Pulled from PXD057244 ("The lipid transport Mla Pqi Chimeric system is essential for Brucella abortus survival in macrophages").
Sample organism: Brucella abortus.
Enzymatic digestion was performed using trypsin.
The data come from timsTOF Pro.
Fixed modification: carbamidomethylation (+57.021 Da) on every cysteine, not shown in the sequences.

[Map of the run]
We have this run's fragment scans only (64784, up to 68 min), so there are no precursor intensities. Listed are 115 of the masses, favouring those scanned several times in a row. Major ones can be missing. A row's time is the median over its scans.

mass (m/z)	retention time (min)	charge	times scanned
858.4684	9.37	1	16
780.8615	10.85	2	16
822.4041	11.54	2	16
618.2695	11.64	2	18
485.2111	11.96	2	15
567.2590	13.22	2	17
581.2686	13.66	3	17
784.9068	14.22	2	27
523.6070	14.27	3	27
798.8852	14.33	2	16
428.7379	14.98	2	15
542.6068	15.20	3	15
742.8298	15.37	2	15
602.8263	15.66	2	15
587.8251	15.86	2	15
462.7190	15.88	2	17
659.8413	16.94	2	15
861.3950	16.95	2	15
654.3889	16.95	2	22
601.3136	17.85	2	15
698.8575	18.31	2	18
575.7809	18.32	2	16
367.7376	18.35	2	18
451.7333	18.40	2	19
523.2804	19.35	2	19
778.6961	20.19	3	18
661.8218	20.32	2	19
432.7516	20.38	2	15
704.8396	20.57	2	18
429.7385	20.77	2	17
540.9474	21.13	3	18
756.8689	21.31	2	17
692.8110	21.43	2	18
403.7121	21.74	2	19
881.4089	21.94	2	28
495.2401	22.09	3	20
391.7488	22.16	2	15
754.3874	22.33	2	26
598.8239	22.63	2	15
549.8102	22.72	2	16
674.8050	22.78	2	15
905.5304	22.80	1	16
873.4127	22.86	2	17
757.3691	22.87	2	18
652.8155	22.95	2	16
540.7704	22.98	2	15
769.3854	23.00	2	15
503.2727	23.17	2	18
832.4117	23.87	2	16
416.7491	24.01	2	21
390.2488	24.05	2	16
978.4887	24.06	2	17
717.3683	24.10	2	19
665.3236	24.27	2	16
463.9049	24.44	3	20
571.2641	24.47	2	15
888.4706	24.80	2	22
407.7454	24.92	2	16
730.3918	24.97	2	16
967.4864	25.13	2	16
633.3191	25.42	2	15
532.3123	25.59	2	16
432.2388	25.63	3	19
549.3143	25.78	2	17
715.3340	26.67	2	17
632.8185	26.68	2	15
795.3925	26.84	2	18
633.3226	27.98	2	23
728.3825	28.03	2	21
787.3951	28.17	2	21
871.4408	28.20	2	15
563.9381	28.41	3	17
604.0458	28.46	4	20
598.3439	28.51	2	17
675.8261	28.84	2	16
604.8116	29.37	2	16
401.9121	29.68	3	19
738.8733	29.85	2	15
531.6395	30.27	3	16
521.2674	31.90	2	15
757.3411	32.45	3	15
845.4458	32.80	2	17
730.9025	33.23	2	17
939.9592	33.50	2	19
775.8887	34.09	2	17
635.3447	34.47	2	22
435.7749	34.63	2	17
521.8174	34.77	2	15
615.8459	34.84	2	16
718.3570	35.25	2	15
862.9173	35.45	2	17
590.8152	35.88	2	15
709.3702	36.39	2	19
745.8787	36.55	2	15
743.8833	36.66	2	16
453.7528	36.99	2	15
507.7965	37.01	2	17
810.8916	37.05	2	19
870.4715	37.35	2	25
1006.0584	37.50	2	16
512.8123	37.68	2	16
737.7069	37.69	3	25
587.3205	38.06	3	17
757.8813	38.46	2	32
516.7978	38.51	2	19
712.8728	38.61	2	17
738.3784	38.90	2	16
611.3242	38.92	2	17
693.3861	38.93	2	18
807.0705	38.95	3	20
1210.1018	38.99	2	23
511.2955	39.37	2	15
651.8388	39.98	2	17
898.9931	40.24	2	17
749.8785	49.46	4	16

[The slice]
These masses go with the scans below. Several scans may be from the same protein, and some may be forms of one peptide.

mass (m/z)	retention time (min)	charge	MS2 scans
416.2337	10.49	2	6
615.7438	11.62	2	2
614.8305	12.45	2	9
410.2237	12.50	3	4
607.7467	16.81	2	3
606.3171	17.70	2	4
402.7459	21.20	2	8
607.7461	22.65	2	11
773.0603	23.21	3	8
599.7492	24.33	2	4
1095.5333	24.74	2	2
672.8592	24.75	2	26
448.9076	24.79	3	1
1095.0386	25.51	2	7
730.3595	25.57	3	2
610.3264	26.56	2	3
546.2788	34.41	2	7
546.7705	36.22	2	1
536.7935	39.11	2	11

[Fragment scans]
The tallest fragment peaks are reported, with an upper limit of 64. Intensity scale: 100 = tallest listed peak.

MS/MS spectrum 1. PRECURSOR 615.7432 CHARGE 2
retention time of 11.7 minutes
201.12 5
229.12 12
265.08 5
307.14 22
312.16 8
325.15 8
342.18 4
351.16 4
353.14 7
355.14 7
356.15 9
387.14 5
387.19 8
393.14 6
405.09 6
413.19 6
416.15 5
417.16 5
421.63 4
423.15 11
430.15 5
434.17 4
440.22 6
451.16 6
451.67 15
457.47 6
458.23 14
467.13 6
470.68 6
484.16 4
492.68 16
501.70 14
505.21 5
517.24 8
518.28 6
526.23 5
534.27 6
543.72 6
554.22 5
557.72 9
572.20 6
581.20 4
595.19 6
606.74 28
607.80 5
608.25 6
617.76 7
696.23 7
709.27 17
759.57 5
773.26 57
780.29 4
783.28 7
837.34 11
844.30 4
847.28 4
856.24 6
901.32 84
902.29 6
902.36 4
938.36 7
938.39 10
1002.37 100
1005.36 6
Top hit: DLTGAGM[+15.9949]M[+15.9949]DCK 0.99
Source protein: Elongation factor Ts (tsf, Q57CX8)
Matched peaks:
* 307.14 = y2
* 773.26 = y6
* 387.14 = y6(2+)
* 844.30 = y7
* 901.32 = y8
* 451.16 = y8(2+)
* 1002.37 = y9
* 229.12 = b2
* 387.19 = b4
* 458.23 = b5
* 505.21 = y4-64
* 709.27 = y6-64
* 355.14 = y6-64(2+)
* 492.68 = y9-18(2+)
* 312.16 = b3-18
* 440.22 = b5-18
* 606.74 = prec-18(2+)
* 467.13 = internal GM[+15.9949]M[+15.9949]D

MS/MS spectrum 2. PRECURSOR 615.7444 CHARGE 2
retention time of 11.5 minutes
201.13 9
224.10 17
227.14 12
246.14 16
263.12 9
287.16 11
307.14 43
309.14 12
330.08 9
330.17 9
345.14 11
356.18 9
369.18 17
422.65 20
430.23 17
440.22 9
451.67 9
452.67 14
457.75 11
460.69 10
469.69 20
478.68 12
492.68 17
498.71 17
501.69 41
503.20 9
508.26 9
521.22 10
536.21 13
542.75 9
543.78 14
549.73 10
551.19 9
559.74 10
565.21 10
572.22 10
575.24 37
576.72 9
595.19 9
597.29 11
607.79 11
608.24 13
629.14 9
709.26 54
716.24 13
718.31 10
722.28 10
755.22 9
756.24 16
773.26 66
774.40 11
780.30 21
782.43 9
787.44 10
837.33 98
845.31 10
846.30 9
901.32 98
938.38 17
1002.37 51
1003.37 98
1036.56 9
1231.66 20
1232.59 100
Same precursor as scan 1 and at about the same time. The peaks in common include scan 1's y2, y6, y8 and y9.
Top hit: DLTGAGM[+15.9949]M[+15.9949]DCK 0.99
Source protein: Elongation factor Ts (tsf, Q57CX8)
Matched peaks:
* 307.14 = y2
* 716.24 = y5
* 773.26 = y6
* 422.65 = y7(2+)
* 901.32 = y8
* 1002.37 = y9
* 501.69 = y9(2+)
* 330.17 = b3
* 551.19 = y4-18
* 709.26 = y6-64
* 756.24 = y6-17
* 780.30 = y7-64
* 837.33 = y8-64
* 469.69 = y9-64(2+)
* 492.68 = y9-18(2+)
* 369.18 = b4-18
* 440.22 = b5-18
* 201.13 = a2

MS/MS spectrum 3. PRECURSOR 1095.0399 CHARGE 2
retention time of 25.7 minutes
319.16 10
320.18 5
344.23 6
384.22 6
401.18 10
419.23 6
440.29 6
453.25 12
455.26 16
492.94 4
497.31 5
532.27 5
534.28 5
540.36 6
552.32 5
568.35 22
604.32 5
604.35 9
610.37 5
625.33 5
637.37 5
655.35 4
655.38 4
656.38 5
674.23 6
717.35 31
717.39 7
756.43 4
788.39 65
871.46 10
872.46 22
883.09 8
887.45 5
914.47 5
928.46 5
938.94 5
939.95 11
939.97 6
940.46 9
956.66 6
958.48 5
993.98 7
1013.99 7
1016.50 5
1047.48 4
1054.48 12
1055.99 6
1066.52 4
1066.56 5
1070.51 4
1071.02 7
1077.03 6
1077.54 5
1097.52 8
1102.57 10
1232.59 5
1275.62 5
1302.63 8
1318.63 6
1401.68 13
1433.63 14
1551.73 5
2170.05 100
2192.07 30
Top hit: IAQAALSTDGSSEAVANANVDGK 0.99
Source protein: Elongation factor Ts (tsf, Q57CX8)
Matched peaks:
* 319.16 = y3
* 532.27 = y5
* 717.35 = y7
* 788.39 = y8
* 887.45 = y9
* 958.48 = y10
* 1318.63 = y14
* 1433.63 = y15
* 938.94 = y20(2+)
* 384.22 = b4
* 455.26 = b5
* 568.35 = b6
* 655.38 = b7
* 756.43 = b8
* 871.46 = b9
* 928.46 = b10
* 1302.63 = b14
* 1401.68 = b15
* 1070.51 = y11-17
* 993.98 = y21-18(2+)
* 637.37 = b7-18

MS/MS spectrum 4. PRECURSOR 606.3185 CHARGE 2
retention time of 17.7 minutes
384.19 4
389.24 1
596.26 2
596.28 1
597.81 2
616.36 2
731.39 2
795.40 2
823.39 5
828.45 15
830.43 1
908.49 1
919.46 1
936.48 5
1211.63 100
Top hit: [-17.0265]-QSGKPDNIIEK 0.99
Source protein: Elongation factor Ts (tsf, Q57CX8)
Matched peaks:
* 389.24 = y3
* 616.36 = y5
* 731.39 = y6
* 828.45 = y7
* 384.19 = b4
* 596.26 = b6
* 823.39 = b8
* 936.48 = b9
* 919.46 = b9-17
* 795.40 = a8
* 1211.63 = prec

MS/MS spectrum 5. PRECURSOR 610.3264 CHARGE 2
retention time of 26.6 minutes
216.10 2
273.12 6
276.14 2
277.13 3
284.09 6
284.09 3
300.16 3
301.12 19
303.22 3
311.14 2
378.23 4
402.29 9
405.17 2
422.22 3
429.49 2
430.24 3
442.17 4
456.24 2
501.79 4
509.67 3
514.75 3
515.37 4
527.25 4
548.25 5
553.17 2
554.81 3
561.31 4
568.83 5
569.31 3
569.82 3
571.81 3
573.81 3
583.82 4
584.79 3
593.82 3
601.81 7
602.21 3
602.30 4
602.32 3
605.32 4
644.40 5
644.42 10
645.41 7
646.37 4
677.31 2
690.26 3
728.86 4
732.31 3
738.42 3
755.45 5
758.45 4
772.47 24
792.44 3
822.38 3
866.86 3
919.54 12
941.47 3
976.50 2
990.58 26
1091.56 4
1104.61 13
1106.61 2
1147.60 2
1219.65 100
Top hit: NDAFQELVRK 0.99
Source protein: Elongation factor Ts (tsf, Q57CX8)
Matched peaks:
* 303.22 = y2
* 402.29 = y3
* 515.37 = y4
* 644.42 = y5
* 772.47 = y6
* 919.54 = y7
* 990.58 = y8
* 301.12 = b3
* 755.45 = y6-17
* 378.23 = y6-17(2+)
* 284.09 = b3-17
* 273.12 = a3
* 601.81 = prec-17(2+)
* 1219.65 = prec

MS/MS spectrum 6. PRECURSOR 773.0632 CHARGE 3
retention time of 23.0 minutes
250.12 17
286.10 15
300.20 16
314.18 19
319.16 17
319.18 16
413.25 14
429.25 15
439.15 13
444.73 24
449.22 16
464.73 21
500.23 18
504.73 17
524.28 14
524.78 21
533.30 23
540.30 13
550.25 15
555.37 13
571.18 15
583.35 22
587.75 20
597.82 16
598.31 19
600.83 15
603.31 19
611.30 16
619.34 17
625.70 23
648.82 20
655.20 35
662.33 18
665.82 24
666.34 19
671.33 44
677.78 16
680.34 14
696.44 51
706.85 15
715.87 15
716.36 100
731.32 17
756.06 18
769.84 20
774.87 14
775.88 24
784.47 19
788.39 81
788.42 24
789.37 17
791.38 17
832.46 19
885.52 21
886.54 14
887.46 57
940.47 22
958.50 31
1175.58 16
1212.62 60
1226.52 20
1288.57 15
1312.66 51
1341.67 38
Against scan 3, the neutral mass is about 128.10 Da heavier. Recurring here: scan 3's y3, y8 and y9. Moved by the same mass: scan 3's b5 to 583.35 (b6 here), b6 to 696.44 (b7 here).
Top hit: KIAQAALSTDGSSEAVANANVDGK 0.90
Source protein: Elongation factor Ts (tsf, Q57CX8)
Matched peaks:
* 319.16 = y3
* 603.31 = y6
* 788.39 = y8
* 887.46 = y9
* 958.50 = y10
* 583.35 = b6
* 696.44 = b7
* 680.34 = b14(2+)
* 715.87 = b15(2+)
* 940.47 = y10-18
* 1212.62 = b13-18
* 1341.67 = b14-18
* 671.33 = b14-18(2+)
* 706.85 = b15-18(2+)

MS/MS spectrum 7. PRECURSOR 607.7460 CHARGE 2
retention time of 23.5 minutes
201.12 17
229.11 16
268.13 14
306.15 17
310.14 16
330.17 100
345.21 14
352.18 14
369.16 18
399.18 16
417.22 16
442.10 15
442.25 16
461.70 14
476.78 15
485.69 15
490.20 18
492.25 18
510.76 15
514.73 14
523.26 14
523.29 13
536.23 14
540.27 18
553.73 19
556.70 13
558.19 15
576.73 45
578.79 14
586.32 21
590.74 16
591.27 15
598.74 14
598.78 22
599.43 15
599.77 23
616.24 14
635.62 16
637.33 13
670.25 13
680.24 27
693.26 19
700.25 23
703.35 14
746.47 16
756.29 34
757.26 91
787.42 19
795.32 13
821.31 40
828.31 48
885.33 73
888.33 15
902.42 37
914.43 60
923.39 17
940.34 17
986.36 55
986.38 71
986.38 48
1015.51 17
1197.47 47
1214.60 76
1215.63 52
Against scan 1, this peptide measures about 15.99 Da lighter. Shared peaks include that scan's b2. Moved by the same mass: scan 1's y6 to 757.26, y7 to 828.31, y8 to 885.33, y9 to 986.38.
Top hit: DLTGAGMM[+15.9949]DCK 0.75; else DLTGAGM[+15.9949]MDCK 0.25
The doubt is over which residue is modified.
Source protein: Elongation factor Ts (tsf, Q57CX8)
Matched peaks, taking the likeliest candidate:
* 700.25 = y5
* 757.26 = y6
* 828.31 = y7
* 885.33 = y8
* 986.38 = y9
* 229.11 = b2
* 330.17 = b3
* 201.12 = a2
* 598.74 = prec-18(2+)

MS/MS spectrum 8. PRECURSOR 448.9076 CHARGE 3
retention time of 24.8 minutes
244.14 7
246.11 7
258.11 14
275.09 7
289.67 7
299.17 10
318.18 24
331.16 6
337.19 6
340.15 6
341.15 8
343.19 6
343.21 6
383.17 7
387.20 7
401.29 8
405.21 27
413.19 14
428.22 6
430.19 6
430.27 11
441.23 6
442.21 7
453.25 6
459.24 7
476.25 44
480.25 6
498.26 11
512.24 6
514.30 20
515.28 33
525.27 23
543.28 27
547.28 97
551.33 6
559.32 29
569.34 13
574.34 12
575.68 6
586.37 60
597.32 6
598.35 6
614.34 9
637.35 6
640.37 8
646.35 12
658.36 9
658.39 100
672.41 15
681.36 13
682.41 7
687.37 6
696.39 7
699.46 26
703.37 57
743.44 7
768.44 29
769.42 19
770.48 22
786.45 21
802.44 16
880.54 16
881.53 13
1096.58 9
Top hit: TAAEGLVGVAASGNK 0.99
Source protein: Elongation factor Ts (tsf, Q57CX8)
Matched peaks:
* 318.18 = y3
* 405.21 = y4
* 476.25 = y5
* 547.28 = y6
* 646.35 = y7
* 703.37 = y8
* 802.44 = y9
* 430.19 = b5
* 543.28 = b6
* 387.20 = y4-18
* 525.27 = b6-18
* 681.36 = b8-18
* 515.28 = a6
* 258.11 = internal AEG
* 299.17 = internal GVAA

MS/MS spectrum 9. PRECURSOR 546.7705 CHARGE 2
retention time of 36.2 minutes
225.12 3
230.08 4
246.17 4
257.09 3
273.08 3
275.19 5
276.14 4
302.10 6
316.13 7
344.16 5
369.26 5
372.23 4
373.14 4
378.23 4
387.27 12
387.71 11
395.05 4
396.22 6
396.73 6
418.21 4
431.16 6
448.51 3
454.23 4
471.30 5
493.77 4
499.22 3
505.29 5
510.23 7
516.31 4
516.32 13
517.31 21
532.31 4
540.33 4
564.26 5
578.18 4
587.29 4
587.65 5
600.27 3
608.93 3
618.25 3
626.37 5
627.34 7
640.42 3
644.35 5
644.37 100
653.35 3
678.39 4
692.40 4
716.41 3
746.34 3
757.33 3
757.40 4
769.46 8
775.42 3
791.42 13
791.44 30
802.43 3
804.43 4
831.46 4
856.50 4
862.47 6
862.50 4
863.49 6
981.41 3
Top hit: N[+0.9840]DAFQELVR 0.98
Source protein: Elongation factor Ts (tsf, Q57CX8)
Matched peaks:
* 387.27 = y3
* 516.32 = y4
* 644.37 = y5
* 791.44 = y6
* 396.22 = y6(2+)
* 862.47 = y7
* 302.10 = b3
* 369.26 = y3-18
* 626.37 = y5-18
* 627.34 = y5-17
* 387.71 = y6-17(2+)
* 431.16 = b4-18

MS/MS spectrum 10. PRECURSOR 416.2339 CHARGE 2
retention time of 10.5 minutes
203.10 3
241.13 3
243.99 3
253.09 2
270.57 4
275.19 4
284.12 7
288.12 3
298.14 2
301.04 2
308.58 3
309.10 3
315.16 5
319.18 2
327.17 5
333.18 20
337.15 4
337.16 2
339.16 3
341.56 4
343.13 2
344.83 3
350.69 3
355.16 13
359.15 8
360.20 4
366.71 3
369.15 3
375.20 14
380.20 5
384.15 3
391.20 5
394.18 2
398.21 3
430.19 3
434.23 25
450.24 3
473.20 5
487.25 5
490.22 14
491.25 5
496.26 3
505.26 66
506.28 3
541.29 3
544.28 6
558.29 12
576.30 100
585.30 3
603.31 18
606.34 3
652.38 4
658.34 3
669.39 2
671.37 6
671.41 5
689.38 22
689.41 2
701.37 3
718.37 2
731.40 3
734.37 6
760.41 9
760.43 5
Top hit: AALAATEGK 0.99
Source protein: Elongation factor Ts (tsf, Q57CX8)
Matched peaks:
* 333.18 = y3
* 434.23 = y4
* 505.26 = y5
* 576.30 = y6
* 689.38 = y7
* 760.43 = y8
* 315.16 = y3-18
* 487.25 = y5-18
* 558.29 = y6-18
* 671.37 = y7-18
* 359.15 = internal ATEG

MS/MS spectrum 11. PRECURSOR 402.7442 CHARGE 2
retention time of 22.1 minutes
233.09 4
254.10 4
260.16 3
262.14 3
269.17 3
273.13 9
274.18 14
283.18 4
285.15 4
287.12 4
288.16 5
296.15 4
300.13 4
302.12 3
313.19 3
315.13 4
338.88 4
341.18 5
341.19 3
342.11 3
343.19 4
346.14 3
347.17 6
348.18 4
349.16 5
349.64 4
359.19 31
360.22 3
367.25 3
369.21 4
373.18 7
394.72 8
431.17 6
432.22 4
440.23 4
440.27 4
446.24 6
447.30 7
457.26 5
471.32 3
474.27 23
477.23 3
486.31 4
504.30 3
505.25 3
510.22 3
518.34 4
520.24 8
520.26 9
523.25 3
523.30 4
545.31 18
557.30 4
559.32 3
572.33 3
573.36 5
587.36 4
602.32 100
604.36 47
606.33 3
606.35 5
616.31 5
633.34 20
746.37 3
Top hit: SISASLVK 0.90
Source protein: Elongation factor Ts (tsf, Q57CX8)
Matched peaks:
* 604.36 = y6
* 288.16 = b3
* 359.19 = b4
* 559.32 = b6
* 341.18 = b4-18
* 260.16 = a3

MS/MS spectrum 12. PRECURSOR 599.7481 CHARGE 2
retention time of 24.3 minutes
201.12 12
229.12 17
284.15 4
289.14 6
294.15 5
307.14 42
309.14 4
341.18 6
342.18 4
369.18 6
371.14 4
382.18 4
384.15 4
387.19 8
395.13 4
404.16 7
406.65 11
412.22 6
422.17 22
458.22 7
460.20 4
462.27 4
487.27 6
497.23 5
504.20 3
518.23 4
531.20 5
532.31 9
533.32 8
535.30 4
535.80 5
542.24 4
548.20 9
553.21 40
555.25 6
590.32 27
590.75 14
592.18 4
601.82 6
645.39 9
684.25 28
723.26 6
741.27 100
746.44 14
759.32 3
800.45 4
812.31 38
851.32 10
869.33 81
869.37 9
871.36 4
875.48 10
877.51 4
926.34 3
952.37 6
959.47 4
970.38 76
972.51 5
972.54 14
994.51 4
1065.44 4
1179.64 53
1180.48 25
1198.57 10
Compared with scan 1, the neutral mass is about 31.99 Da lighter. Shared peaks include that scan's b2, b4, b5 and y2. Moved by the same mass, divided by the ion's charge: scan 1's y6 to 741.27, y6(2+) to 371.14, y7 to 812.31, y8 to 869.33, y9 to 970.38.
Top hit: DLTGAGMMDCK 0.99
Source protein: Elongation factor Ts (tsf, Q57CX8)
Matched peaks:
* 307.14 = y2
* 422.17 = y3
* 553.21 = y4
* 684.25 = y5
* 741.27 = y6
* 371.14 = y6(2+)
* 812.31 = y7
* 869.33 = y8
* 970.38 = y9
* 542.24 = y10(2+)
* 229.12 = b2
* 387.19 = b4
* 458.22 = b5
* 404.16 = y3-18
* 723.26 = y6-18
* 851.32 = y8-18
* 952.37 = y9-18
* 369.18 = b4-18
* 497.23 = b6-18
* 759.32 = b8-18
* 201.12 = a2
* 590.75 = prec-18(2+)
Likely co-fragmented peptide: QPPETIASGLGK (2+), giving y6 532.31, y7 645.39, y8 746.44, y9 875.48, y10 972.54

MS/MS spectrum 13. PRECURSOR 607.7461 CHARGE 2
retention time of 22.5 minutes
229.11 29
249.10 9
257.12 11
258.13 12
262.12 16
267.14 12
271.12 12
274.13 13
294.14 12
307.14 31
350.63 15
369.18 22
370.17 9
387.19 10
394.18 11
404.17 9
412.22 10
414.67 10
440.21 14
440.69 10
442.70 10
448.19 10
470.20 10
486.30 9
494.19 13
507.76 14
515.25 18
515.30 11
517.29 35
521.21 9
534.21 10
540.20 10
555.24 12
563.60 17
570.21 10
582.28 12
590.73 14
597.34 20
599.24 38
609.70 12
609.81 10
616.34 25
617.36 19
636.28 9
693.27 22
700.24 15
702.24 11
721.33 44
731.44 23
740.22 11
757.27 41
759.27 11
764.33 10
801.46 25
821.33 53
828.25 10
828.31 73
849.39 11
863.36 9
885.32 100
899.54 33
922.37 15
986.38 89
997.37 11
Relative to scan 1, this peptide measures about 15.99 Da lighter. The peaks in common include that scan's b2, b4 and y2. Shifted by that mass: scan 1's y6 to 757.27, y7 to 828.31, y8 to 885.32, y9 to 986.38.
Top hit: DLTGAGMM[+15.9949]DCK 0.80; else DLTGAGM[+15.9949]MDCK 0.20
The doubt is over which residue is modified.
Source protein: Elongation factor Ts (tsf, Q57CX8)
Matched peaks, taking the likeliest candidate:
* 307.14 = y2
* 700.24 = y5
* 350.63 = y5(2+)
* 757.27 = y6
* 828.31 = y7
* 885.32 = y8
* 986.38 = y9
* 229.11 = b2
* 387.19 = b4
* 515.25 = b6
* 404.17 = y3-18
* 693.27 = y6-64
* 821.33 = y8-64
* 369.18 = b4-18
* 440.21 = b5-18
* 599.24 = prec-17(2+)

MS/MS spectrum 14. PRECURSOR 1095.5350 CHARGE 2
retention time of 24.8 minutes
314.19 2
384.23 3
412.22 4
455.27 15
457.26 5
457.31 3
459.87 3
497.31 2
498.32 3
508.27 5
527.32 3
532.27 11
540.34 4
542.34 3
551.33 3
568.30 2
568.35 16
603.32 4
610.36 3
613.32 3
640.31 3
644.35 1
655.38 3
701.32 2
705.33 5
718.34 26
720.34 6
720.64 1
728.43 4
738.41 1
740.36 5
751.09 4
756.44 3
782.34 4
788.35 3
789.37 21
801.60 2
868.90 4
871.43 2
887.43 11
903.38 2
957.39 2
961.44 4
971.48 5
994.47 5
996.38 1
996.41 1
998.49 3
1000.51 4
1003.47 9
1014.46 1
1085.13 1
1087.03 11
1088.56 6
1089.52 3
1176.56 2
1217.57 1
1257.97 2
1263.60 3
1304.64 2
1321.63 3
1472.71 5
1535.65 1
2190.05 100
Against scan 3, the neutral mass is about 0.99 Da heavier. Recurring here: that scan's b4, b5, b6, b7, b8 and y5. Shifted by that mass: that scan's y7 to 718.34, y8 to 789.37.
Top hit: IAQAALSTDGSSEAVAN[+0.9840]ANVDGK 0.85
Source protein: Elongation factor Ts (tsf, Q57CX8)
Matched peaks:
* 532.27 = y5
* 603.32 = y6
* 718.34 = y7
* 789.37 = y8
* 1535.65 = y16
* 1003.47 = y21(2+)
* 384.23 = b4
* 455.27 = b5
* 568.35 = b6
* 655.38 = b7
* 756.44 = b8
* 1472.71 = b16
* 701.32 = y7-17
* 871.43 = y9-17
* 994.47 = y21-18(2+)
* 551.33 = b6-17
* 738.41 = b8-18
* 998.49 = b11-17
* 1087.03 = prec-17(2+)
* 2190.05 = prec

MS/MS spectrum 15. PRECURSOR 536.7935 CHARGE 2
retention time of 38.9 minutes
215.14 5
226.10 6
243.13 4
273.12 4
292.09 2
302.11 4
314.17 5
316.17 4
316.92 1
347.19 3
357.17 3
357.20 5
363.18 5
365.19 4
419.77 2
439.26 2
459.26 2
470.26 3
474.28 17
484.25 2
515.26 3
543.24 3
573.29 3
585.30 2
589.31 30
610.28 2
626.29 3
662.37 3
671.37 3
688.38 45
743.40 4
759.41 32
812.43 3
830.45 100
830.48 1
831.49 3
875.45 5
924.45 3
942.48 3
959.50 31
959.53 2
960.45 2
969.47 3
Top hit: IEAAVDWLR 0.99
Source protein: Elongation factor Ts (tsf, Q57CX8)
Matched peaks:
* 474.28 = y3
* 589.31 = y4
* 688.38 = y5
* 759.41 = y6
* 830.45 = y7
* 959.50 = y8
* 243.13 = b2
* 314.17 = b3
* 812.43 = y7-18
* 942.48 = y8-17
* 215.14 = a2
* 302.11 = internal DW

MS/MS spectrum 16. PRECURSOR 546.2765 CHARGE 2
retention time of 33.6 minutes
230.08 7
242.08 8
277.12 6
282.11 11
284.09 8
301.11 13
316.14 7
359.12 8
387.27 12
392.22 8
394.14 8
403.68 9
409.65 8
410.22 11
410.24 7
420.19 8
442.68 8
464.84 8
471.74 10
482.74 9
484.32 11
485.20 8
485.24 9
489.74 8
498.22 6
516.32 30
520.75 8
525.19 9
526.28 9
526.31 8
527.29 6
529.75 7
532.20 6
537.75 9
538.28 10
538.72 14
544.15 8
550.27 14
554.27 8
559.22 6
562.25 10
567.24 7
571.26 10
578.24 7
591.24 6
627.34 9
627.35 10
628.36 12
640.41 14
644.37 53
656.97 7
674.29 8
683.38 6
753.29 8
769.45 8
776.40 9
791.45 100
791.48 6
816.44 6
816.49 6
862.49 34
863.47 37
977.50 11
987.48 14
Against scan 9, this peptide measures about 0.99 Da lighter. Recurring here: scan 9's y3, y4, y5, y6 and y7. Shifted by that mass: scan 9's b3 to 301.11.
Top hit: NDAFQELVR 0.99
Source protein: Elongation factor Ts (tsf, Q57CX8)
Matched peaks:
* 387.27 = y3
* 516.32 = y4
* 644.37 = y5
* 791.45 = y6
* 862.49 = y7
* 977.50 = y8
* 230.08 = b2
* 301.11 = b3
* 627.35 = y5-17
* 284.09 = b3-17
* 559.22 = b5-17

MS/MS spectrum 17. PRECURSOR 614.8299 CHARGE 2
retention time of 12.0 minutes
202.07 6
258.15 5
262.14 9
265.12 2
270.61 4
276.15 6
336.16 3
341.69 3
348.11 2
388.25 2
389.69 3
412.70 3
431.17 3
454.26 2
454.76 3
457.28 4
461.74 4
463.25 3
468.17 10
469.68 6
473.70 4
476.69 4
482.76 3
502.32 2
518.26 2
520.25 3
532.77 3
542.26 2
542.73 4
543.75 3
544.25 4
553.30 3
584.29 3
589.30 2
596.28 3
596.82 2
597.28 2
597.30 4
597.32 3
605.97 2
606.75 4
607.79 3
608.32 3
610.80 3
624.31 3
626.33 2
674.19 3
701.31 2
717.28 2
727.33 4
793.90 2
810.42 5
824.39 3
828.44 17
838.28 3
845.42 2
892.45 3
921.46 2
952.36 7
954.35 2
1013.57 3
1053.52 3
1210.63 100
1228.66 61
Top hit: QSGKPDNIIEK 0.90
Source protein: Elongation factor Ts (tsf, Q57CX8)
Matched peaks:
* 276.15 = y2
* 502.32 = y4
* 828.44 = y7
* 1013.57 = y9
* 727.33 = b7
* 258.15 = y2-18
* 810.42 = y7-18
* 532.77 = b10-18(2+)

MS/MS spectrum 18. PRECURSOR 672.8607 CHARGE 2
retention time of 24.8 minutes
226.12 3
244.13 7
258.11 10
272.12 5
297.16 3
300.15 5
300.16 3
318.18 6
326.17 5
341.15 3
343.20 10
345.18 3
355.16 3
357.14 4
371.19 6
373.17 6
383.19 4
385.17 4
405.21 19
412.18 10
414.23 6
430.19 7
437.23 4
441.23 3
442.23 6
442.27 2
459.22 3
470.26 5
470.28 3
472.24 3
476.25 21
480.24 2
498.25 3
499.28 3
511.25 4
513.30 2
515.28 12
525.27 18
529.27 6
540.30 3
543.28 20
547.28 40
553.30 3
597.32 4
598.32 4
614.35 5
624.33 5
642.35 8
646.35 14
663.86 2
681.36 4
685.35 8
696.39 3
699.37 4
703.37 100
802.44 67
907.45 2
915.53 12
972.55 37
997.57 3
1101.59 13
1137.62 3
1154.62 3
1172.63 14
Same neutral mass as scan 8, in a different charge state and at about the same time. Shared peaks include scan 8's b6, y3, y4, y5, y6, y7, y8 and y9.
Top hit: TAAEGLVGVAASGNK 0.99
Source protein: Elongation factor Ts (tsf, Q57CX8)
Matched peaks:
* 318.18 = y3
* 405.21 = y4
* 476.25 = y5
* 547.28 = y6
* 646.35 = y7
* 703.37 = y8
* 802.44 = y9
* 915.53 = y10
* 972.55 = y11
* 1101.59 = y12
* 1172.63 = y13
* 244.13 = b3
* 373.17 = b4
* 430.19 = b5
* 543.28 = b6
* 642.35 = b7
* 699.37 = b8
* 459.22 = y5-17
* 1154.62 = y13-18
* 226.12 = b3-18
* 355.16 = b4-18
* 412.18 = b5-18
* 525.27 = b6-18
* 624.33 = b7-18
* 681.36 = b8-18
* 345.18 = a4
* 515.28 = a6
* 614.35 = a7
* 663.86 = prec-18(2+)
* 258.11 = internal AEG
* 272.12 = internal AAE
* 371.19 = internal AEGL

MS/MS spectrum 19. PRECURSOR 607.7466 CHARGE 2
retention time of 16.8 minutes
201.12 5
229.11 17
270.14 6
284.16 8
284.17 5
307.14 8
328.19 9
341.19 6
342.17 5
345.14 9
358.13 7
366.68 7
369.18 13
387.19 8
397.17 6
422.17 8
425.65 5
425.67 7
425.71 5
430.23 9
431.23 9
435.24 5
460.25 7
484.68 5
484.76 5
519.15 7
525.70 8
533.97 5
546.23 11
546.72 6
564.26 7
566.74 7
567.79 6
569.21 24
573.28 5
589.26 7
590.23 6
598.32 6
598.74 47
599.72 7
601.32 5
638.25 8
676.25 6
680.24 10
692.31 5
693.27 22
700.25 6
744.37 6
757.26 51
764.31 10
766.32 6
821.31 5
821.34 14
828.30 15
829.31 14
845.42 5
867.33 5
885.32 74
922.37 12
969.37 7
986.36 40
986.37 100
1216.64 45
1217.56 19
Compared with scan 1, this peptide measures about 15.99 Da lighter. Shared peaks include that scan's b2, b4 and y2. Shifted by that mass: that scan's y6 to 757.26, y7 to 828.30, y8 to 885.32, y9 to 986.37.
Top hit: DLTGAGMM[+15.9949]DCK 0.95
Source protein: Elongation factor Ts (tsf, Q57CX8)
Matched peaks:
* 307.14 = y2
* 422.17 = y3
* 569.21 = y4
* 700.25 = y5
* 757.26 = y6
* 828.30 = y7
* 885.32 = y8
* 986.37 = y9
* 229.11 = b2
* 387.19 = b4
* 693.27 = y6-64
* 764.31 = y7-64
* 867.33 = y8-18
* 922.37 = y9-64
* 484.68 = y9-18(2+)
* 369.18 = b4-18
* 201.12 = a2
* 598.74 = prec-18(2+)

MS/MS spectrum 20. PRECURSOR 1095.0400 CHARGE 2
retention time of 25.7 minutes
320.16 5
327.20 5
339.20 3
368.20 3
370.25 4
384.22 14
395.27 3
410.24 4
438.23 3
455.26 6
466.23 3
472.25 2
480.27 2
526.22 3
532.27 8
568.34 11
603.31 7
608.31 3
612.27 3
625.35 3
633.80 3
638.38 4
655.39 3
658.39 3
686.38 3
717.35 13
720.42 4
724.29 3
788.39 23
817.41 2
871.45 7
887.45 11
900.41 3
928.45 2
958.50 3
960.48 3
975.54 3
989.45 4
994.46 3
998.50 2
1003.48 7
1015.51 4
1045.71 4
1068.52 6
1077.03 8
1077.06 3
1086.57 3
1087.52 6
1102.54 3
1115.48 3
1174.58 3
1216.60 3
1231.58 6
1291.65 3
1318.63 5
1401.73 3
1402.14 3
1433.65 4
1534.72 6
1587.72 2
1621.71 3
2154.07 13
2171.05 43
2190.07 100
Same precursor as scan 3 and at about the same time. Recurring here: scan 3's b9, y5, y7, y8, y9, y10, y14 and y15.
Top hit: IAQAALSTDGSSEAVANANVDGK 0.99
Source protein: Elongation factor Ts (tsf, Q57CX8)
Matched peaks:
* 532.27 = y5
* 603.31 = y6
* 717.35 = y7
* 788.39 = y8
* 887.45 = y9
* 958.50 = y10
* 1087.52 = y11
* 1174.58 = y12
* 1318.63 = y14
* 1433.65 = y15
* 1534.72 = y16
* 1621.71 = y17
* 384.22 = b4
* 455.26 = b5
* 568.34 = b6
* 655.39 = b7
* 871.45 = b9
* 1015.51 = b11
* 1102.54 = b12
* 1231.58 = b13
* 994.46 = y21-17(2+)
* 438.23 = b5-17

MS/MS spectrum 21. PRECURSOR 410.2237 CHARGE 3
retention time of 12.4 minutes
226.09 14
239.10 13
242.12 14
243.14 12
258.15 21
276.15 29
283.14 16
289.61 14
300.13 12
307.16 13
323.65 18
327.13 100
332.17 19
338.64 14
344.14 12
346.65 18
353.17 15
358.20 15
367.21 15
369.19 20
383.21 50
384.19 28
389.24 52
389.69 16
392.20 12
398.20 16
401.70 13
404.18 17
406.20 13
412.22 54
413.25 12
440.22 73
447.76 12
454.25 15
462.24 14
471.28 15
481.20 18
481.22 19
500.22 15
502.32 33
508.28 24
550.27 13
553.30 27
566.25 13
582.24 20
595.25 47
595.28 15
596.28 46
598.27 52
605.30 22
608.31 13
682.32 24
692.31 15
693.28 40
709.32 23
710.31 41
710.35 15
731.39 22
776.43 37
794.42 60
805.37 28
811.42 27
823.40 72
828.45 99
The same neutral mass as scan 17, at another charge and at about the same time. Recurring here: that scan's y2, y4 and y7.
Top hit: QSGKPDNIIEK 0.99
Source protein: Elongation factor Ts (tsf, Q57CX8)
Matched peaks:
* 276.15 = y2
* 389.24 = y3
* 502.32 = y4
* 731.39 = y6
* 828.45 = y7
* 258.15 = y2-18
* 811.42 = y7-17
* 383.21 = b4-18
* 384.19 = b4-17
* 595.28 = b6-18
* 596.28 = b6-17
* 709.32 = b7-18
* 710.31 = b7-17
* 823.40 = b8-17
* 327.13 = internal PDN
* 553.30 = internal PDNII

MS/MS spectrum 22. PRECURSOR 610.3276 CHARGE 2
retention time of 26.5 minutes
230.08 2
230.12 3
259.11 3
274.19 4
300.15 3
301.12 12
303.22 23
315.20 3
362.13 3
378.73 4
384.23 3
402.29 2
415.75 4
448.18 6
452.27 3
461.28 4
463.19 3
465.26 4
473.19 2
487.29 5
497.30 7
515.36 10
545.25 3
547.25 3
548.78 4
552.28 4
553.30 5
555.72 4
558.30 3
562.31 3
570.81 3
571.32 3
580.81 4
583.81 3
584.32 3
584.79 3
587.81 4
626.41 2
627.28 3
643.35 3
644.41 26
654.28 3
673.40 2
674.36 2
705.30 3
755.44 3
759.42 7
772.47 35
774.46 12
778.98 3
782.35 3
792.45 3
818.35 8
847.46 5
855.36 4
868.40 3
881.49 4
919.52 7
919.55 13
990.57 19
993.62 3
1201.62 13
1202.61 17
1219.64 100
Same precursor as scan 5 and at about the same time. Recurring here: scan 5's b3, y2, y3, y4, y5, y6, y7 and y8.
Top hit: NDAFQELVRK 0.99
Source protein: Elongation factor Ts (tsf, Q57CX8)
Matched peaks:
* 303.22 = y2
* 402.29 = y3
* 515.36 = y4
* 644.41 = y5
* 772.47 = y6
* 919.55 = y7
* 990.57 = y8
* 553.30 = y9(2+)
* 230.08 = b2
* 301.12 = b3
* 448.18 = b4
* 818.35 = b7
* 755.44 = y6-17
* 1219.64 = prec

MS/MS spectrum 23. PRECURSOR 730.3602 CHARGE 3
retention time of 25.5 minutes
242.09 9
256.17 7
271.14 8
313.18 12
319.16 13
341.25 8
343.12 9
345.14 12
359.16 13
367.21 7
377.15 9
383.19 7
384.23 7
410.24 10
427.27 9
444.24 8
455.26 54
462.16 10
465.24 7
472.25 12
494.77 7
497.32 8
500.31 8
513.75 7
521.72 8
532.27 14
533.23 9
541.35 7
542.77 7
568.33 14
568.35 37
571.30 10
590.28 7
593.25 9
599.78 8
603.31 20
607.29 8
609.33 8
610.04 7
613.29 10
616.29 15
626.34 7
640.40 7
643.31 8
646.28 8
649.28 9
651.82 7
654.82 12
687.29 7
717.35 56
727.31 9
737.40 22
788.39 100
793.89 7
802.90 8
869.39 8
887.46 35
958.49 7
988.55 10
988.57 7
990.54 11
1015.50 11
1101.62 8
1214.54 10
The same neutral mass as scan 3, at another charge and at about the same time. Recurring here: scan 3's b5, b6, y3, y5, y7, y8, y9 and y10.
Top hit: IAQAALSTDGSSEAVANANVDGK 0.99
Source protein: Elongation factor Ts (tsf, Q57CX8)
Matched peaks:
* 319.16 = y3
* 532.27 = y5
* 603.31 = y6
* 717.35 = y7
* 788.39 = y8
* 887.46 = y9
* 444.24 = y9(2+)
* 958.49 = y10
* 313.18 = b3
* 455.26 = b5
* 568.35 = b6
* 1015.50 = b11
* 1214.54 = b13-17
* 256.17 = internal AAL
* 271.14 = internal AQA

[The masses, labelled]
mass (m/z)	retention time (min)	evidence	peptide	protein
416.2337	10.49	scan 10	AALAATEGK	tsf
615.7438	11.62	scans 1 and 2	DLTGAGM[+15.9949]M[+15.9949]DCK	tsf
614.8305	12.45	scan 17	QSGKPDNIIEK	tsf
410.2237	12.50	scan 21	QSGKPDNIIEK	tsf
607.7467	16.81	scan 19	DLTGAGMM[+15.9949]DCK	tsf
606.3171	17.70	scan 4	[-17.0265]-QSGKPDNIIEK	tsf
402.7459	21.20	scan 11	SISASLVK	tsf
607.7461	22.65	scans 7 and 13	DLTGAGMM[+15.9949]DCK (site uncertain)	tsf
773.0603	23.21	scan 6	KIAQAALSTDGSSEAVANANVDGK	tsf
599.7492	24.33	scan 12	DLTGAGMMDCK	tsf
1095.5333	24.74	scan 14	IAQAALSTDGSSEAVAN[+0.9840]ANVDGK	tsf
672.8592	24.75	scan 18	TAAEGLVGVAASGNK	tsf
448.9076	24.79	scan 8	TAAEGLVGVAASGNK	tsf
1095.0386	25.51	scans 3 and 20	IAQAALSTDGSSEAVANANVDGK	tsf
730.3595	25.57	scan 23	IAQAALSTDGSSEAVANANVDGK	tsf
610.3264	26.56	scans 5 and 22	NDAFQELVRK	tsf
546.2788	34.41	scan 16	NDAFQELVR	tsf
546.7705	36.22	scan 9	N[+0.9840]DAFQELVR	tsf
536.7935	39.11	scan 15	IEAAVDWLR	tsf

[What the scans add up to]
- Scans 1, 2, 3, 4, 5, 6, 7, 8, 9, 10, 11, 12, 13, 14, 15, 16, 17, 18, 19, 20, 21, 22 and 23: 10 peptides of Elongation factor Ts (tsf, Q57CX8). These scans cover residues 2-9, 13-41, 55-69, 85-117 and 221-231 of its 305 residues.